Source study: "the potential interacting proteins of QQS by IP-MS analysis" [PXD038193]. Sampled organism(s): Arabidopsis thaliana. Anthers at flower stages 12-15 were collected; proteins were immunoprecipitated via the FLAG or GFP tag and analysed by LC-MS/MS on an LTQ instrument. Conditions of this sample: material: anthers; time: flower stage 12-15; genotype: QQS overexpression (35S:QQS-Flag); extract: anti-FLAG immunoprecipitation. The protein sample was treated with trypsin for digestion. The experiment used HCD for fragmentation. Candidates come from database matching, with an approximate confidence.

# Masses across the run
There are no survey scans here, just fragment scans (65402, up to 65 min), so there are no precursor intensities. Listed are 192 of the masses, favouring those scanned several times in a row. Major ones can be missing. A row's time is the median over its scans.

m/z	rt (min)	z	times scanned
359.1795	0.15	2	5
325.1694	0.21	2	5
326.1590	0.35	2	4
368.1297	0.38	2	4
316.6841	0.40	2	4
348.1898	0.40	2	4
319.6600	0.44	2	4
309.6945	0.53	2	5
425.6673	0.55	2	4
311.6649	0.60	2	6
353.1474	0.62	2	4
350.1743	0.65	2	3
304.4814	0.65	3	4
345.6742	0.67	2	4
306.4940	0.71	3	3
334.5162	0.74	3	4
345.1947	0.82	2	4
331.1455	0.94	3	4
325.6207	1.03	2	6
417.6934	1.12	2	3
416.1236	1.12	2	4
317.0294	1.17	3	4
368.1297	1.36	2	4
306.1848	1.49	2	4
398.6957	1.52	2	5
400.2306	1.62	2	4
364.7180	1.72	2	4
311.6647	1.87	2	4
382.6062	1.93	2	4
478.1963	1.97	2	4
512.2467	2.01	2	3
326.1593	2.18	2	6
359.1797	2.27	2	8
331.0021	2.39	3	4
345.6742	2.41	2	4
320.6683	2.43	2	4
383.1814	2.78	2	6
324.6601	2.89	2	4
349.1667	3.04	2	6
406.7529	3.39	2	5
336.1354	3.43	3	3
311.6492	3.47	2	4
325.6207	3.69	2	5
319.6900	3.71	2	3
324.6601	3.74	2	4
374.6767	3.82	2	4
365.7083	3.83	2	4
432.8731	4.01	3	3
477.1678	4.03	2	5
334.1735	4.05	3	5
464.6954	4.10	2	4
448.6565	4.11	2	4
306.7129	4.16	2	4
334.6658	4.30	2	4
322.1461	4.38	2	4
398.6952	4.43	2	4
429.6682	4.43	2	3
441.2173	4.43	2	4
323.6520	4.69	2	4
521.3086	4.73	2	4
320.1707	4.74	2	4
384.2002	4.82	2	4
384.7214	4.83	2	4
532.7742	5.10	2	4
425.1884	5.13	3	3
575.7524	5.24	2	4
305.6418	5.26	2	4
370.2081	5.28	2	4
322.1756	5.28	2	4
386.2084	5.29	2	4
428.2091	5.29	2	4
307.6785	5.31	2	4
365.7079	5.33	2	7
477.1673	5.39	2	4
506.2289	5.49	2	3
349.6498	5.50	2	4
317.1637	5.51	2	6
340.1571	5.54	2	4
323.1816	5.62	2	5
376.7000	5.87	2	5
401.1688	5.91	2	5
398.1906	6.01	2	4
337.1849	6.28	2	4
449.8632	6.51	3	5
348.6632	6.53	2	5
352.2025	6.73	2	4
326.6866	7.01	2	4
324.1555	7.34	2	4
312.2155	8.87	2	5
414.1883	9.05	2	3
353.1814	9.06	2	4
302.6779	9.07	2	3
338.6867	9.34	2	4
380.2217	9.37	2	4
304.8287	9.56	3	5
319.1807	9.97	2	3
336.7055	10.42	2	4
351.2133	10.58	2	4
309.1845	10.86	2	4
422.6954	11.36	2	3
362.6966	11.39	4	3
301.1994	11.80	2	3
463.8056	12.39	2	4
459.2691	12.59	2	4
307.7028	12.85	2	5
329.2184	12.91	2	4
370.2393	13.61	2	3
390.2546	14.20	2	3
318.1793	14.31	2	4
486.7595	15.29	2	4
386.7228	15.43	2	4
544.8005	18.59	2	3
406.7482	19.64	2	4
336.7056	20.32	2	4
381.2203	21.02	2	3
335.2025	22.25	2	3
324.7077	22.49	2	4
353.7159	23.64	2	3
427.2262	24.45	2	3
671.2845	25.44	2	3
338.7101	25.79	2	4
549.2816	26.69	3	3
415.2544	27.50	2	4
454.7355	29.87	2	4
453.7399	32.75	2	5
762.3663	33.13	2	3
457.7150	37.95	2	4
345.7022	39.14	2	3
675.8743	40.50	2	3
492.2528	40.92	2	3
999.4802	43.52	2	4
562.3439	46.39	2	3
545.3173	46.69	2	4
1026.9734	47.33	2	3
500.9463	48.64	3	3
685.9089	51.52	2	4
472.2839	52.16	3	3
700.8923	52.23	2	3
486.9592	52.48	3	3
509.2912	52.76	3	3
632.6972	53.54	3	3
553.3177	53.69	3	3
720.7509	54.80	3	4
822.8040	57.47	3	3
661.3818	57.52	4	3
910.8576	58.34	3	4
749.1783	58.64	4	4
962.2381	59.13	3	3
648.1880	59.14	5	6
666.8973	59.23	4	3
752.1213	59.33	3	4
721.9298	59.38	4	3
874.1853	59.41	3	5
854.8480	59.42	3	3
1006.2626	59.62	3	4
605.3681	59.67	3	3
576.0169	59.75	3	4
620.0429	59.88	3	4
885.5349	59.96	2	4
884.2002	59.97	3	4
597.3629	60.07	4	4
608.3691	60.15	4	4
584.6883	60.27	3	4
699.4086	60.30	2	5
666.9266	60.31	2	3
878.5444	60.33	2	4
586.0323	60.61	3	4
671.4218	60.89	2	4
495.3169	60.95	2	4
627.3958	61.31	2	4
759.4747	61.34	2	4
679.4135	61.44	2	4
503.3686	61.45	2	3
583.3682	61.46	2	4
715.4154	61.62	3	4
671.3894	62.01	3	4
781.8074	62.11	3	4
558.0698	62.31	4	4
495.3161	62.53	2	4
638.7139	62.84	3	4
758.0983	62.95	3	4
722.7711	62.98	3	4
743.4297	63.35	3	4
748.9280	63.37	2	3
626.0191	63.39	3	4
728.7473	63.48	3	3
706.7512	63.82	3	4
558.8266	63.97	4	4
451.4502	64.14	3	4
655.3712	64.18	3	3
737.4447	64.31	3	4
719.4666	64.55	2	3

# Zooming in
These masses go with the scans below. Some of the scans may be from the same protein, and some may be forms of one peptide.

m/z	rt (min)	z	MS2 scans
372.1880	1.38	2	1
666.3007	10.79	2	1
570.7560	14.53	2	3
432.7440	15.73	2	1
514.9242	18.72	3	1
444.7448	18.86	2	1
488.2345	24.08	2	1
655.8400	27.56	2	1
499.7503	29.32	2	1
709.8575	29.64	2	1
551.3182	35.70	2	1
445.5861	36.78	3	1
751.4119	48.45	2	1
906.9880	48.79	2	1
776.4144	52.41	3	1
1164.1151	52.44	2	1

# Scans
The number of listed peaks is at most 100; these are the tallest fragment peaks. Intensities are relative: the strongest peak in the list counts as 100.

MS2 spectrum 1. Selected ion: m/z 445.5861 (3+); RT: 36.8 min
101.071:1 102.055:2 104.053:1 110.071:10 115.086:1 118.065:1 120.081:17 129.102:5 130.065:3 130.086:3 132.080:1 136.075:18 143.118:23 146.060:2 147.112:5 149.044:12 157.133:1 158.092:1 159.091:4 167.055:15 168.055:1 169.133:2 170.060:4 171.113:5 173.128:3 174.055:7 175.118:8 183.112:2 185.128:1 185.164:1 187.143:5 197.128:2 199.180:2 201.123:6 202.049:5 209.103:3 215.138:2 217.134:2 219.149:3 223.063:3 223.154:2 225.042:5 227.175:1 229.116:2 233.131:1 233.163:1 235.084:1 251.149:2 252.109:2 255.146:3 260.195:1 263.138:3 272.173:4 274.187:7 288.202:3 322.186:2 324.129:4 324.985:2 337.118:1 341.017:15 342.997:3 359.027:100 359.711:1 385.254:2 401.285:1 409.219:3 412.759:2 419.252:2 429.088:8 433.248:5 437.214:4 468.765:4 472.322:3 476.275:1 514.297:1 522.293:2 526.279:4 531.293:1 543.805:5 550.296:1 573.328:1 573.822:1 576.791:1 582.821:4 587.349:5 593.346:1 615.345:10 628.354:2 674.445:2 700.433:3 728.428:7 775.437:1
Sequence: GLIDAHITEIPR (very strong, 99%)
Source protein: 1-aminocyclopropane-1-carboxylate oxidase homolog 6 (At1g04350, P93824)
What each peak is: imm. E 102.06; imm. H 110.07; a2 143.12; y1-NH3 158.09; b2 171.11; y1 175.12; y2-NH3 255.15; y2 272.17; int(AHI) 322.19; int(DAH) 324.13; y3 385.25; y7 2+ 433.25; int(IDAH) 437.21; y8 2+ 468.77; y4 514.30; y9 2+ 526.28; y10-H2O 2+ 573.82; y10 2+ 582.82; y5 615.35; y6 728.43

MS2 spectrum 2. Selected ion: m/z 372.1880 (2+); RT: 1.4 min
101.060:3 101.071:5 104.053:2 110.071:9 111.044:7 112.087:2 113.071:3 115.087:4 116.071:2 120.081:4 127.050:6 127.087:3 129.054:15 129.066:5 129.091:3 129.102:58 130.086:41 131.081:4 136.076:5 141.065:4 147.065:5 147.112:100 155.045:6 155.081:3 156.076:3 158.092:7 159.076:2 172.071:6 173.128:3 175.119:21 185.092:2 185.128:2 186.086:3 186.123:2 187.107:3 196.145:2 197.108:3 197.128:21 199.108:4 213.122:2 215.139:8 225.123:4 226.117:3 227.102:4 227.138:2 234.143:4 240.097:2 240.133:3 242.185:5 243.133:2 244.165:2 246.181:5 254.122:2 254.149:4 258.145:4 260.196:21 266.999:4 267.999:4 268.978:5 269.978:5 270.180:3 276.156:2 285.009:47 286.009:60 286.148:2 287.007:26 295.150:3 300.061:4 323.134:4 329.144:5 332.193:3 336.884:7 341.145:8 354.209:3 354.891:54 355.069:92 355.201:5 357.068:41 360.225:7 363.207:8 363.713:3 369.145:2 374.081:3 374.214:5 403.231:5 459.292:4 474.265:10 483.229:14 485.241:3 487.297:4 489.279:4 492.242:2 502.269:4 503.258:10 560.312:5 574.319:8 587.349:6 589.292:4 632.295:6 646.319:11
Sequence: QPDAQGK (moderate, 70%)
Source protein: Mitochondrial dicarboxylate/tricarboxylate transporter DTC (DTC, Q9C5M0), if the peptide is right
What each peak is: a1 101.07; y1-H2O 129.10; y1-NH3 130.09; y1 147.11; y2-H2O 186.12; y2-NH3 187.11; b2 226.12; b3-H2O 323.13; y3 332.19; b3 341.15; y4 403.23

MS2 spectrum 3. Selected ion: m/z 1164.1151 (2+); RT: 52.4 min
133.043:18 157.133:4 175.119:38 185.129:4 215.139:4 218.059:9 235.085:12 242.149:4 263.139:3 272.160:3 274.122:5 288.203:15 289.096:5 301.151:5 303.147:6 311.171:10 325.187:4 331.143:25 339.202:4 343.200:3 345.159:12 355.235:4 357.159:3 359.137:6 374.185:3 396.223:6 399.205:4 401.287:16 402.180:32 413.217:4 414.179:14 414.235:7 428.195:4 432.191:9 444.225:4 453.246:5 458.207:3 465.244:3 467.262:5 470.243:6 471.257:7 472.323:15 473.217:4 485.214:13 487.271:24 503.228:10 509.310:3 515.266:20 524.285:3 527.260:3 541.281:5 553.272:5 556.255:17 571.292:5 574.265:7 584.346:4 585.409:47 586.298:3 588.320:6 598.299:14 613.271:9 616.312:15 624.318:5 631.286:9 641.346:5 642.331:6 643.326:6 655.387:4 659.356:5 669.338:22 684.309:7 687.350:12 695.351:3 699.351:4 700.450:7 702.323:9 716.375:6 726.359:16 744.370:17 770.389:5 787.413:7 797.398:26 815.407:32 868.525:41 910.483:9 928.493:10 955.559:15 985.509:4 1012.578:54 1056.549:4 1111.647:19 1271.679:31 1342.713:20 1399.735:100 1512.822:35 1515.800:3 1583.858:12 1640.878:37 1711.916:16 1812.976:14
Sequence: ALC[Carbamidomethyl]GLTAGAIGAC[Carbamidomethyl]VGSPADLALIR (very strong, 99%)
Source protein: Mitochondrial dicarboxylate/tricarboxylate transporter DTC (DTC, Q9C5M0)
What each peak is: imm. C(cam) 133.04; a2 157.13; y1 175.12; b2 185.13; int(LT) 215.14; int(C[Carbamidomethyl]G) 218.06; int(GAI) 242.15; int(GLT) 272.16; int(LC[Carbamidomethyl]) 274.12; y2 288.20; int(GAC[Carbamidomethyl]) 289.10; int(TAGA) 301.15; int(LC[Carbamidomethyl]G) 331.14; int(GLTA) 343.20; b3 345.16; a4 374.19; y3 401.29; b4 402.18; int(C[Carbamidomethyl]GLT) 432.19; int(LC[Carbamidomethyl]GL) 444.23; y4 472.32; a5 487.27; b5 515.27; y5 585.41; a6 588.32; b6-H2O 598.30; b6 616.31; a7 659.36; b7-H2O 669.34; b7 687.35; a8 716.38; b8-H2O 726.36; b8 744.37; a9 787.41; b9-H2O 797.40; b9 815.41; y8 868.53; b10-H2O 910.48; b10 928.49; y9 955.56; b11 985.51; y10 1012.58; b12 1056.55; y11 1111.65; y12 1271.68; y13 1342.71; y14 1399.74; y15 1512.82; y16 1583.86; y17 1640.88; y18 1711.92; y19 1812.98

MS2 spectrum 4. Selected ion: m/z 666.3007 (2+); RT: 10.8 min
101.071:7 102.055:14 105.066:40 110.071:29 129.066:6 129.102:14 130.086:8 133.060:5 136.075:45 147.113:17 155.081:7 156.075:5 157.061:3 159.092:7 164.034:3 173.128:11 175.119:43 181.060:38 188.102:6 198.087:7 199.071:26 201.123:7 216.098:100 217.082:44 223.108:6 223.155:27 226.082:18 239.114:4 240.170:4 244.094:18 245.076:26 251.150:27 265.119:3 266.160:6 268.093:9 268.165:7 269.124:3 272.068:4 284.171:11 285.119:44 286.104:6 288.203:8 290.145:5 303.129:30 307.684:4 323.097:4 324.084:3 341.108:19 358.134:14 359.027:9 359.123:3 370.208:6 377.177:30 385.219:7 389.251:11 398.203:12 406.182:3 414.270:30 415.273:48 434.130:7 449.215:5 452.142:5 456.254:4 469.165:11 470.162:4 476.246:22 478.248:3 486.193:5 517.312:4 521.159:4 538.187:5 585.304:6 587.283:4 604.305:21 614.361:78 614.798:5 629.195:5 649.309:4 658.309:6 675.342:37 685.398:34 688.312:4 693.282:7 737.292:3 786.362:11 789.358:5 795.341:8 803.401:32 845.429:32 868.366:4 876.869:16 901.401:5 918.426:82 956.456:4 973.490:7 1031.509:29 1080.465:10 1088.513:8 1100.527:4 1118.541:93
Sequence: ENDQC[Carbamidomethyl]APQTLR (very strong, 99%)
Source protein: L-ascorbate oxidase (AAO, Q8LPL3)
What each peak is: imm. Q 101.07; a1 102.06; y1 175.12; a2 216.10; b2-H2O 226.08; b2 244.09; y2 288.20; y5 2+ 307.68; b3-H2O 341.11; int(NDQ) 358.13; b3 359.12; y3 389.25; int(APQT) 398.20; b4-H2O 469.17; y4 517.31; y5 614.36; b5-H2O 629.20; y6 685.40; y7 845.43; y8-NH3 956.46; y8 973.49; y9 1088.51

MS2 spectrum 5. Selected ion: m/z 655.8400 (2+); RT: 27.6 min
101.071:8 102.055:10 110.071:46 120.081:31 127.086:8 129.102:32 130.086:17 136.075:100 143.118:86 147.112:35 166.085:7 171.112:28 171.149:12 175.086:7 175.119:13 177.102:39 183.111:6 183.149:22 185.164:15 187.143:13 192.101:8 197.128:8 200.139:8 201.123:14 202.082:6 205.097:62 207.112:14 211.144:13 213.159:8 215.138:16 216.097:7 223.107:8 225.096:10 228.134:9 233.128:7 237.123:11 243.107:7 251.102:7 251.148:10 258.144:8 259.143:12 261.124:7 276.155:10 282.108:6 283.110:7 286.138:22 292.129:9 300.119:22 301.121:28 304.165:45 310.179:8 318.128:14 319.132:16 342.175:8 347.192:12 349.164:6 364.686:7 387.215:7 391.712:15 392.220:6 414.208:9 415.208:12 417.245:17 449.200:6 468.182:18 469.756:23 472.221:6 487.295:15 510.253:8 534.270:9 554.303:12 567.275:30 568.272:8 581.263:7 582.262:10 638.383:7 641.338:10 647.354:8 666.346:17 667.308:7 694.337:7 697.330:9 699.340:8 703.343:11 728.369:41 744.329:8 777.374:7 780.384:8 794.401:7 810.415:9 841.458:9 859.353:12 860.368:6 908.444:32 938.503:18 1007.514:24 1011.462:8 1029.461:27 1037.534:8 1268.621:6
Sequence: GFVVNQVGYAEK (very strong, 99%)
Source protein: Sorting nexin 2A (SNX2A, Q8L5Z7)
What each peak is: imm. Q 101.07; imm. E 102.06; imm. F 120.08; y1-H2O 129.10; y1-NH3 130.09; imm. Y 136.08; y1 147.11; a2 177.10; b2 205.10; y2-H2O 258.14; y2 276.16; int(GYA) 292.13; b3 304.17; int(VNQ) 342.18; y3 347.19; y4 510.25; y5 567.28; y6 666.35; y7-NH3 777.37; y7 794.40; y8 908.44; y9 1007.51

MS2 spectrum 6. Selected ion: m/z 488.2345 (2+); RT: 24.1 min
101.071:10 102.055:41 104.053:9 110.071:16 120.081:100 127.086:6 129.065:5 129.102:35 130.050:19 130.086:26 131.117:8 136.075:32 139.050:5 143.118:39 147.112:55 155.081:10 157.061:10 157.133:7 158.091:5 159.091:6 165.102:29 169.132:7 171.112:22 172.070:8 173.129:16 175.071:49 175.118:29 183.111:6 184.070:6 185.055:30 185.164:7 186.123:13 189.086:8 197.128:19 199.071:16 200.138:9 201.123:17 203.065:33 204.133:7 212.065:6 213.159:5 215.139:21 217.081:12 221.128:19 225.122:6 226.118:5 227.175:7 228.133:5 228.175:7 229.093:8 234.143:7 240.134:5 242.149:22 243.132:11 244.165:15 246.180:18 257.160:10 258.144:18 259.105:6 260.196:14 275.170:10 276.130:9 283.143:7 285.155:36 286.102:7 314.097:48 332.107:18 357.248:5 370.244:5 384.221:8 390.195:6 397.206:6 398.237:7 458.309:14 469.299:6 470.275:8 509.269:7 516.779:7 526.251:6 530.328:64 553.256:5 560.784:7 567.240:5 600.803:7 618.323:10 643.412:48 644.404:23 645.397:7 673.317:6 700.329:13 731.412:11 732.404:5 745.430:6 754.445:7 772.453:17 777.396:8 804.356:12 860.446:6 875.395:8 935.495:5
Sequence: VAMFEYSK picked at isotope +1 (strong, 90%)
Source protein: 1-aminocyclopropane-1-carboxylate oxidase homolog 6 (At1g04350, P93824)
What each peak is: imm. E 102.06; imm. M 104.05; imm. F 120.08; y1-H2O 129.10; y1-NH3 130.09; imm. Y 136.08; a2 143.12; y1 147.11; b2 171.11; y2 234.14; y3 397.21; y4 526.25; y5 673.32; y6 804.36; y7 875.40

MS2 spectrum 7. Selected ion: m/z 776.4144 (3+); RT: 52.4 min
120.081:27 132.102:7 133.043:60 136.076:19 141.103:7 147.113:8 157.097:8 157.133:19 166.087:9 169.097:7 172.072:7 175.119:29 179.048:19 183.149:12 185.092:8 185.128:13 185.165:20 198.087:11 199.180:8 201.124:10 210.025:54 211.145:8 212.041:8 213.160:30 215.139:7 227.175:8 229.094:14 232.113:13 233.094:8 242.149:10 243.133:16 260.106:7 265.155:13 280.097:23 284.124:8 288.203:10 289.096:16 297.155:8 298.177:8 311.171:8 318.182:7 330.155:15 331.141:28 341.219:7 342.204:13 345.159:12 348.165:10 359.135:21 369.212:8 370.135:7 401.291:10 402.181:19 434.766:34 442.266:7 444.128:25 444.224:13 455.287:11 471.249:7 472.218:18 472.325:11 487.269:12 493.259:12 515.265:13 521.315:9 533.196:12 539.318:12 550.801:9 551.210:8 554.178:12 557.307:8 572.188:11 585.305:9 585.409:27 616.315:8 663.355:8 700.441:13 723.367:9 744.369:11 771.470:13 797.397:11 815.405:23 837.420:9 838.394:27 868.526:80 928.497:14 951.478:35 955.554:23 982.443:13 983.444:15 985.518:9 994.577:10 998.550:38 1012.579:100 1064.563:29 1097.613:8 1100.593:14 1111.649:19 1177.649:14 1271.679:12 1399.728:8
The same neutral mass as scan 3, in a different charge state and at about the same time. The peaks in common include scan 3's y4, y5, y8, y9, y10, y11, y12 and y14.
Sequence: ALC[Carbamidomethyl]GLTAGAIGAC[Carbamidomethyl]VGSPADLALIR (very strong, 99%)
Source protein: Mitochondrial dicarboxylate/tricarboxylate transporter DTC (DTC, Q9C5M0)
What each peak is: imm. C(cam) 133.04; a2 157.13; y1 175.12; b2 185.13; int(GAI) 242.15; int(PAD) 284.12; y2 288.20; int(GAC[Carbamidomethyl]) 289.10; int(LC[Carbamidomethyl]G) 331.14; y6-NH3 2+ 342.20; b3 345.16; y3 401.29; b4 402.18; y8 2+ 434.77; y4 472.33; a5 487.27; b5 515.27; y5 585.41; b6 616.32; y13-NH3 2+ 663.36; y6 700.44; b8 744.37; y7 771.47; b9-H2O 797.40; b9 815.41; y8 868.53; b10 928.50; y9 955.55; b11 985.52; y10-H2O 994.58; y10 1012.58; y11 1111.65; y12 1271.68; y14 1399.73

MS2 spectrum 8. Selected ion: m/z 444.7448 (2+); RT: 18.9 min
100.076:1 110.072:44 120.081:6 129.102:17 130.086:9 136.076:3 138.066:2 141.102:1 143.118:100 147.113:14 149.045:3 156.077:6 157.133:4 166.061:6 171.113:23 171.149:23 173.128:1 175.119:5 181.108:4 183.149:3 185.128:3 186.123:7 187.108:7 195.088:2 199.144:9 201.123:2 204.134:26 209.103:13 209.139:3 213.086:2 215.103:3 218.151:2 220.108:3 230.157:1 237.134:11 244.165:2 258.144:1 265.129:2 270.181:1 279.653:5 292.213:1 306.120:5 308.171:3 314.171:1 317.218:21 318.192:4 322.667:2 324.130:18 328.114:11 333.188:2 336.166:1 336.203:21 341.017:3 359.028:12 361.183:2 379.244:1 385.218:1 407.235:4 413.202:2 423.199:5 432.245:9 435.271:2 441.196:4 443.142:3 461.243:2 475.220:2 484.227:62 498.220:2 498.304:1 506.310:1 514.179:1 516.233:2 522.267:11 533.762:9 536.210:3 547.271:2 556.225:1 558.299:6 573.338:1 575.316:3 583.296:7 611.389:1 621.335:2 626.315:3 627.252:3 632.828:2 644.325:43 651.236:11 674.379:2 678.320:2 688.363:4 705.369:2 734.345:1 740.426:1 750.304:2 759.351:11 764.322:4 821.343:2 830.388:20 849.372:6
Sequence: DVVTLADR (weak, 40%); alternatively PDM[Oxidation]VILGK (very weak, 5%)
Source protein: Sorting nexin 2A (SNX2A, Q8L5Z7), if the peptide is right
What each peak is (top candidate): y1 175.12; a2 187.11; b2 215.10; b3 314.17; y3 361.18; y5 575.32; y6 674.38

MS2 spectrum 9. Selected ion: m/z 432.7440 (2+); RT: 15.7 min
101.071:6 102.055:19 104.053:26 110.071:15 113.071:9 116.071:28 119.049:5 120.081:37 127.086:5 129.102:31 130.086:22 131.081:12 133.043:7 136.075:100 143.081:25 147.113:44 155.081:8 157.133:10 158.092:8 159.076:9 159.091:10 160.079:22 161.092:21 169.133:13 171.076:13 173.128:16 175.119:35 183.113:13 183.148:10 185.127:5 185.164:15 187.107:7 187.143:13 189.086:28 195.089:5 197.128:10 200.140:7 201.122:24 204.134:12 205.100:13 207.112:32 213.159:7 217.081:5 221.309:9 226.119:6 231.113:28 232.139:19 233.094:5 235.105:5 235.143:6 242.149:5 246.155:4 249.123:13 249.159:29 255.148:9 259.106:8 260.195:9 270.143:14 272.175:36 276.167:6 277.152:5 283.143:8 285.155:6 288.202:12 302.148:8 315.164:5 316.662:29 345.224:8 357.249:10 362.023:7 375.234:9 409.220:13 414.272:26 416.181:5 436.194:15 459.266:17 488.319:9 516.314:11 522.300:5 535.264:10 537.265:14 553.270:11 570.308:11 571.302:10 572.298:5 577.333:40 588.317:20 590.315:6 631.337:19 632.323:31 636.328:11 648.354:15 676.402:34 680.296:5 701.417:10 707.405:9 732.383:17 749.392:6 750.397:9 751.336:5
Sequence: STVYGPIK (very strong, 99%)
Source protein: 1-aminocyclopropane-1-carboxylate oxidase homolog 6 (At1g04350, P93824) (or a close relative)
What each peak is: y1-H2O 129.10; y1-NH3 130.09; imm. Y 136.08; y1 147.11; a2 161.09; b2-H2O 171.08; b2 189.09; y2 260.20; b3-H2O 270.14; y3 357.25; y4 414.27; y5 577.33; y6 676.40

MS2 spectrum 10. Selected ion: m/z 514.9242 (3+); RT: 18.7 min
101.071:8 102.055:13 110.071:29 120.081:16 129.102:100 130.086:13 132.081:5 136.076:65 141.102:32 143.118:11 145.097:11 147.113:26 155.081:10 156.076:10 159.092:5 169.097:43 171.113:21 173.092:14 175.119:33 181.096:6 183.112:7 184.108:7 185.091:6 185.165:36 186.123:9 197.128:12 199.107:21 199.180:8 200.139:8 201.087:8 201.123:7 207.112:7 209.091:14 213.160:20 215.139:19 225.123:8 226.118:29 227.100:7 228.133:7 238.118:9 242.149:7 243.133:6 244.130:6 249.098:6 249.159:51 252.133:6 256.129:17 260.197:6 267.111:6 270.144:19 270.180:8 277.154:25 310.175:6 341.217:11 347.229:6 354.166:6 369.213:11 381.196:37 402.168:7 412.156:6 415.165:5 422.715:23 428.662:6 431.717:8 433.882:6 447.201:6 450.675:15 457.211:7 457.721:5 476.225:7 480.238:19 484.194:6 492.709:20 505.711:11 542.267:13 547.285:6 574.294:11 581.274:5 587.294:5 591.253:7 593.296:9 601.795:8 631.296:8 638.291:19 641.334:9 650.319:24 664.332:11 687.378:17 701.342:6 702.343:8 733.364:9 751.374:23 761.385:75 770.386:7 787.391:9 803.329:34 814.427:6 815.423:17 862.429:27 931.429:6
Sequence: DKPSALKPDDWDR (strong, 90%)
Source protein: Protein CDC73 homolog (CDC73, Q9LJ87)
What each peak is: imm. W 159.09; y1 175.12; b2-H2O 226.12; b2-NH3 227.10; b2 244.13; y6 2+ 402.17; y11 3+ 433.88; y7-H2O 2+ 457.21; y3 476.23; y4 591.25; y10 2+ 601.80; y11 2+ 650.32; y6 803.33; y7 931.43
Another precursor seems to contribute: APTPAMDSLK, 2+, precursor 515.77. Ions: y1 147.11; b2 169.10; y2 260.20; b3 270.14; y3 347.23; y5 593.30; y6 664.33; y7 761.39; y8 862.43

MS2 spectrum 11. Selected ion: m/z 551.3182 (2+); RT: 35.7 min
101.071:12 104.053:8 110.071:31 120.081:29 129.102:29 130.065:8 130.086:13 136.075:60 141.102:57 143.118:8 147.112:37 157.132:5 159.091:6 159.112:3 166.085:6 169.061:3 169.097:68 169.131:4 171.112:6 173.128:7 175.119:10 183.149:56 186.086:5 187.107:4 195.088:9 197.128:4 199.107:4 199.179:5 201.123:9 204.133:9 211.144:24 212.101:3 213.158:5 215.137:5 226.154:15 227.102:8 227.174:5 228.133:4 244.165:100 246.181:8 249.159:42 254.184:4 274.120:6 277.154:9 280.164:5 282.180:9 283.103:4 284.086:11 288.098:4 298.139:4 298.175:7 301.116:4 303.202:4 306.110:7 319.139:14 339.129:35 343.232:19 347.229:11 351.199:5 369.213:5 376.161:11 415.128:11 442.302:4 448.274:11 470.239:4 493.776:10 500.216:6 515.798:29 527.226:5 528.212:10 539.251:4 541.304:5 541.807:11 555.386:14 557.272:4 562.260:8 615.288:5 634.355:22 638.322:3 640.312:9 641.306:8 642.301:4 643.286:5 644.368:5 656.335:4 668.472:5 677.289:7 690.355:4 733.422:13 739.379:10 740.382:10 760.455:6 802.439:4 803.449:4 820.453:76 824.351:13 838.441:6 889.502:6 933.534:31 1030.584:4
Sequence: APISVWTTVK (very strong, 99%)
Source protein: Mitochondrial dicarboxylate/tricarboxylate transporter DTC (DTC, Q9C5M0)
What each peak is: y1-H2O 129.10; y1-NH3 130.09; a2 141.10; y1 147.11; imm. W 159.09; b2 169.10; y2 246.18; a3 254.18; int(PIS-H2O) 280.16; b3 282.18; int(PIS) 298.18; y3 347.23; b4-H2O 351.20; b4 369.21; y4 448.27; y9 2+ 515.80; y5 634.36; y6 733.42; y7-H2O 802.44; y7 820.45; b8-H2O 838.44; y8 933.53; y9 1030.58

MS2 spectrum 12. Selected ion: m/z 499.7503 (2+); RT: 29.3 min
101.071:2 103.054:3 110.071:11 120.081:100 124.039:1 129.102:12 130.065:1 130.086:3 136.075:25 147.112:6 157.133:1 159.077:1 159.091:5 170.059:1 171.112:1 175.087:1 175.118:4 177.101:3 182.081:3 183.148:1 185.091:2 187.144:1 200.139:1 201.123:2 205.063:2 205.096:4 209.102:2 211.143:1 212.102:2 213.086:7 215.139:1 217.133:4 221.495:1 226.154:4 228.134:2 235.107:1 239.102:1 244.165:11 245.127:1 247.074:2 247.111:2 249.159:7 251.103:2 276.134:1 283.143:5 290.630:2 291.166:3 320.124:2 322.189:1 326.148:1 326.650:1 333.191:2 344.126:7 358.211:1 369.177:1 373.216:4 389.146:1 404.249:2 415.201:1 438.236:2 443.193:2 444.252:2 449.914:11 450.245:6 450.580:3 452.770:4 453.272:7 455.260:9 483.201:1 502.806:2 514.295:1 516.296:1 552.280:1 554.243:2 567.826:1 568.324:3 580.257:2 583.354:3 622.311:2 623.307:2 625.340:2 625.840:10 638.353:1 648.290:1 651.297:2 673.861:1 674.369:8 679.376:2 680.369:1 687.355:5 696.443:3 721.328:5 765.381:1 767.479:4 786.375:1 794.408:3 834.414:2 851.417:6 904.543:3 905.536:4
Sequence: FGDFQLGSK (very strong, 99%)
Source protein: Glyoxylate/hydroxypyruvate reductase HPR3 (HPR3, Q9LE33)
What each peak is: imm. Q 101.07; imm. F 120.08; y1-H2O 129.10; y1-NH3 130.09; y1 147.11; a2 177.10; b2 205.10; y3 291.17; b3 320.12; y4 404.25; y5-H2O 514.30; y6 679.38; y7 794.41; y8 851.42
Another precursor seems to contribute: FPDMVHALKPNPK, 3+, precursor 498.60. Ions: y2 244.17; b2 245.13; y4 455.26; y5 583.35; y6 696.44; y7 767.48

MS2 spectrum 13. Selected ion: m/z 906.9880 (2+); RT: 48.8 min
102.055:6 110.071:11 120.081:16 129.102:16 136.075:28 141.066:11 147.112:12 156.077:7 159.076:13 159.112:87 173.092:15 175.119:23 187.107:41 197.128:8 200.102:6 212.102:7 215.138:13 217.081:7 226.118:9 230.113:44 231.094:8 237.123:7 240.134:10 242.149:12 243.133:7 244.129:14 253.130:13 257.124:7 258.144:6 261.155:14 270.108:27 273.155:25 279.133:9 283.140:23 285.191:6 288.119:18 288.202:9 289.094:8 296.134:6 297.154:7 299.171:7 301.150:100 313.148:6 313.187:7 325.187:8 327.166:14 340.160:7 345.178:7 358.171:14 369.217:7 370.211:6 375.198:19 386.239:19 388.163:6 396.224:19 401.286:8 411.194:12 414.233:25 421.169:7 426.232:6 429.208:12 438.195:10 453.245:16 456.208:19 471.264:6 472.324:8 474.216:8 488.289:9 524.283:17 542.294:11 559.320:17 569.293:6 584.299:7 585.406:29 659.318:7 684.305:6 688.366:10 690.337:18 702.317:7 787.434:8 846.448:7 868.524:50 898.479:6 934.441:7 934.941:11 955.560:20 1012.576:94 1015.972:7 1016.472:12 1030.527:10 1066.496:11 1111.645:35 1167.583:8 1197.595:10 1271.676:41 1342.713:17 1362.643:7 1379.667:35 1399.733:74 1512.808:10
Against scan 3, this peptide measures about 514.25 Da lighter. The peaks in common include that scan's y8, y9, y10, y11, y12, y13, y14 and y15. Shifted by that mass: scan 3's b7 to 173.09 (b2 here), b8 to 230.11 (b3 here), b9 to 301.15 (b4 here), b10 to 414.23 (b5 here), b12 to 542.29 (b7 here).
Sequence: TAGAIGAC[Carbamidomethyl]VGSPADLALIR (very strong, 99%)
Source protein: Mitochondrial dicarboxylate/tricarboxylate transporter DTC (DTC, Q9C5M0)
What each peak is: b2 173.09; y1 175.12; int(AGA) 200.10; b3-H2O 212.10; int(VGS-H2O) 226.12; b3 230.11; int(GAI) 242.15; int(VGS) 244.13; a4 273.16; b4-H2O 283.14; y2 288.20; int(GAC[Carbamidomethyl]) 289.09; int(GAIG) 299.17; b4 301.15; int(GSPA) 313.15; int(AGAI) 313.19; a5 386.24; int(GAC[Carbamidomethyl]V) 388.16; b5-H2O 396.22; y3 401.29; b5 414.23; b6-H2O 453.25; y4 472.32; b7-H2O 524.28; b7 542.29; y5 585.41; b8 702.32; y8 868.52; y9 955.56; y10 1012.58; y11 1111.65; y12 1271.68; y13 1342.71; y14 1399.73; y15 1512.81

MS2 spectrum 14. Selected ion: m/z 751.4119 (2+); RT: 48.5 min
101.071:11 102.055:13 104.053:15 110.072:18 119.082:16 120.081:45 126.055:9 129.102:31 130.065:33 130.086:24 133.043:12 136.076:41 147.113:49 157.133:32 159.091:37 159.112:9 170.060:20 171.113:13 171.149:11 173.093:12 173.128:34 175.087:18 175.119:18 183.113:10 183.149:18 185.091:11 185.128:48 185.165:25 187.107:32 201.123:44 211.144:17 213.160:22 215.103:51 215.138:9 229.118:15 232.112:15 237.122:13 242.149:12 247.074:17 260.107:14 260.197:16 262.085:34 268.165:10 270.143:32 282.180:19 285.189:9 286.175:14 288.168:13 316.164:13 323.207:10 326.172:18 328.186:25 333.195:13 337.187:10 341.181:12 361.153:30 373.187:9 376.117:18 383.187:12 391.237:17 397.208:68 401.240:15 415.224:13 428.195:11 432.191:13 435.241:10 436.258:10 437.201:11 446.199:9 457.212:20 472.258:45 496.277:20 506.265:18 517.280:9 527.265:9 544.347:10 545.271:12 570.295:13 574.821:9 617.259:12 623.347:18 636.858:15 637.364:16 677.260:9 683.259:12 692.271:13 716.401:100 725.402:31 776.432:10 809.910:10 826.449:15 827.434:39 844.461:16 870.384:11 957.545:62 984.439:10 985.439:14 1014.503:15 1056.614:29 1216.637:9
Sequence: LATC[Carbamidomethyl]VIQPIDMIK (very strong, 99%)
Source protein: Mitochondrial dicarboxylate/tricarboxylate transporter DTC (DTC, Q9C5M0)
What each peak is: imm. Q 101.07; imm. M 104.05; y1-H2O 129.10; y1-NH3 130.09; imm. C(cam) 133.04; y1 147.11; a2 157.13; b2 185.13; y2 260.20; b3-H2O 268.17; b3 286.18; int(PID) 326.17; int(TC[Carbamidomethyl]V) 361.15; y3 391.24; b4-H2O 428.20; int(ATC[Carbamidomethyl]V) 432.19; int(PIDM) 457.21; y4 506.27; a5 517.28; b5-H2O 527.27; b5 545.27; int(PIDMI) 570.30; y6 716.40; y7-H2O 826.45; y7-NH3 827.43; y7 844.46; y8 957.55; y9 1056.61; y10 1216.64

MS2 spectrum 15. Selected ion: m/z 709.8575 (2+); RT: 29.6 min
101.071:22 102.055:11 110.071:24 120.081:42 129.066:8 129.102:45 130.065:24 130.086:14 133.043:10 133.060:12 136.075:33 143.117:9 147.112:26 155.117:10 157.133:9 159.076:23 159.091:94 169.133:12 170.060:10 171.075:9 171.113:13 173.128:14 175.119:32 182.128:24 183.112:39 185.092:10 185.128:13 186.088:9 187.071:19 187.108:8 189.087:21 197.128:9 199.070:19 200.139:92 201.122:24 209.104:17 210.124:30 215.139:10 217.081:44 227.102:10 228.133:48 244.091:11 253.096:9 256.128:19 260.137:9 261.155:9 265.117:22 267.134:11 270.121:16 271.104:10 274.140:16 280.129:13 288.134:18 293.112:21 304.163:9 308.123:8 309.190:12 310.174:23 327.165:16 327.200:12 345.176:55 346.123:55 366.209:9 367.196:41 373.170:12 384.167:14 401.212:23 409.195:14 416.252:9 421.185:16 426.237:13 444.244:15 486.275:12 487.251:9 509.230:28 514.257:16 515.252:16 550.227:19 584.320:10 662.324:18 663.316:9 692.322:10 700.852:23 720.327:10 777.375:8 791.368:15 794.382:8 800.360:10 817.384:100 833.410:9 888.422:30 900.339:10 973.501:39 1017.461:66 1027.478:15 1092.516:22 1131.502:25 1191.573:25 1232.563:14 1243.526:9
Sequence: QVVGFAPGIEC[Carbamidomethyl]NK (very strong, 99%)
Source protein: Ribonuclease 3 (RNS3, P42815)
What each peak is: a1 101.07; imm. E 102.06; imm. F 120.08; y1-H2O 129.10; y1-NH3 130.09; imm. C(cam) 133.04; y1 147.11; a2 200.14; b2-H2O 210.12; b2 228.13; y2 261.16; int(VGF) 304.16; b3-H2O 309.19; b3-NH3 310.17; b3 327.20; b4-H2O 366.21; b4-NH3 367.20; y7 2+ 409.20; y3 421.19; y4 550.23; b6-H2O 584.32; y5 663.32; prec-H2O 2+ 700.85; y6 720.33; y7-NH3 800.36; y7 817.38; y8 888.42; y10 1092.52; y11 1191.57

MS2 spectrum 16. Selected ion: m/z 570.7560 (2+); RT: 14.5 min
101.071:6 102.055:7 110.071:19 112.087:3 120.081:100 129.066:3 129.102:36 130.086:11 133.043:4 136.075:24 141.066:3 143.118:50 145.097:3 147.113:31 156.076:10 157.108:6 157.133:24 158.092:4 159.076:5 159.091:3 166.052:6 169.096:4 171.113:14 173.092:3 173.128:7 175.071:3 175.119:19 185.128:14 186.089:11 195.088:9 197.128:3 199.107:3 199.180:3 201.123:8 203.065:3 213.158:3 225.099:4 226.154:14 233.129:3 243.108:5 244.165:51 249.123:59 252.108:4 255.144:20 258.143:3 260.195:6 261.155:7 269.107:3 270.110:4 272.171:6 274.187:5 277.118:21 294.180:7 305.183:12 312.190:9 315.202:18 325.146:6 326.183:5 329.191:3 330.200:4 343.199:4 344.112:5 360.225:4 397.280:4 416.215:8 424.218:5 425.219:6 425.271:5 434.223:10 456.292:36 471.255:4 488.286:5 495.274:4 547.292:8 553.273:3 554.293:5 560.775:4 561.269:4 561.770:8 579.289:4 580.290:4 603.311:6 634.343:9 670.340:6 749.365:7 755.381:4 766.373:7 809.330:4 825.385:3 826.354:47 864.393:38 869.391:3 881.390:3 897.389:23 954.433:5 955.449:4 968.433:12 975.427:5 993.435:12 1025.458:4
Sequence: FEDDSIESAK (very strong, 99%)
Source protein: Protein CDC73 homolog (CDC73, Q9LJ87)
What each peak is: imm. E 102.06; imm. F 120.08; y1-H2O 129.10; y1-NH3 130.09; y1 147.11; y2-NH3 201.12; a2 249.12; b2 277.12; y3 305.18; y4-H2O 416.22; y4 434.22; y6 634.34; y7 749.37; y8 864.39; y9-H2O 975.43; y9 993.44

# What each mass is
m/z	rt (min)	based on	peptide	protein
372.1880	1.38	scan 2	QPDAQGK (uncertain)	DTC, if the peptide is right
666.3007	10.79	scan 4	ENDQC[Carbamidomethyl]APQTLR	AAO
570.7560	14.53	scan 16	FEDDSIESAK	CDC73
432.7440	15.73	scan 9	STVYGPIK	At1g04350 (or a close relative)
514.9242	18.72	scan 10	DKPSALKPDDWDR	CDC73
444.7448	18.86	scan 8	DVVTLADR (only a guess)	SNX2A, if the peptide is right
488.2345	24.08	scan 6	VAMFEYSK picked at isotope +1	At1g04350
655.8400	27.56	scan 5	GFVVNQVGYAEK	SNX2A
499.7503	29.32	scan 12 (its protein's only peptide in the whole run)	FGDFQLGSK	HPR3 (rests on one peptide)
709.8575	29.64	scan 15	QVVGFAPGIEC[Carbamidomethyl]NK	RNS3
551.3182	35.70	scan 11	APISVWTTVK	DTC
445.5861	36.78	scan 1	GLIDAHITEIPR	At1g04350
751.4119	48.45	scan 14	LATC[Carbamidomethyl]VIQPIDMIK	DTC
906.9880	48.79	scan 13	TAGAIGAC[Carbamidomethyl]VGSPADLALIR	DTC
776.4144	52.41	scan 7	ALC[Carbamidomethyl]GLTAGAIGAC[Carbamidomethyl]VGSPADLALIR	DTC
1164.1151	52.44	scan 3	ALC[Carbamidomethyl]GLTAGAIGAC[Carbamidomethyl]VGSPADLALIR	DTC

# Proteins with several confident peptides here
- Scans 1, 6 and 9: 3 peptides of 1-aminocyclopropane-1-carboxylate oxidase homolog 6 (At1g04350, P93824). These scans cover residues 24-35, 170-177 and 314-321 of its 360 residues. 1 of the peptides could also come from a close relative.
- Scans 3, 7, 11, 13 and 14: 4 peptides of Mitochondrial dicarboxylate/tricarboxylate transporter DTC (DTC, Q9C5M0). These scans cover residues 7-16, 27-39 and 109-132 of its 298 residues. Scan 2 may belong here too.
- Scans 10 and 16: 2 peptides of Protein CDC73 homolog (CDC73, Q9LJ87). These scans cover residues 318-330 and 365-374 of its 415 residues.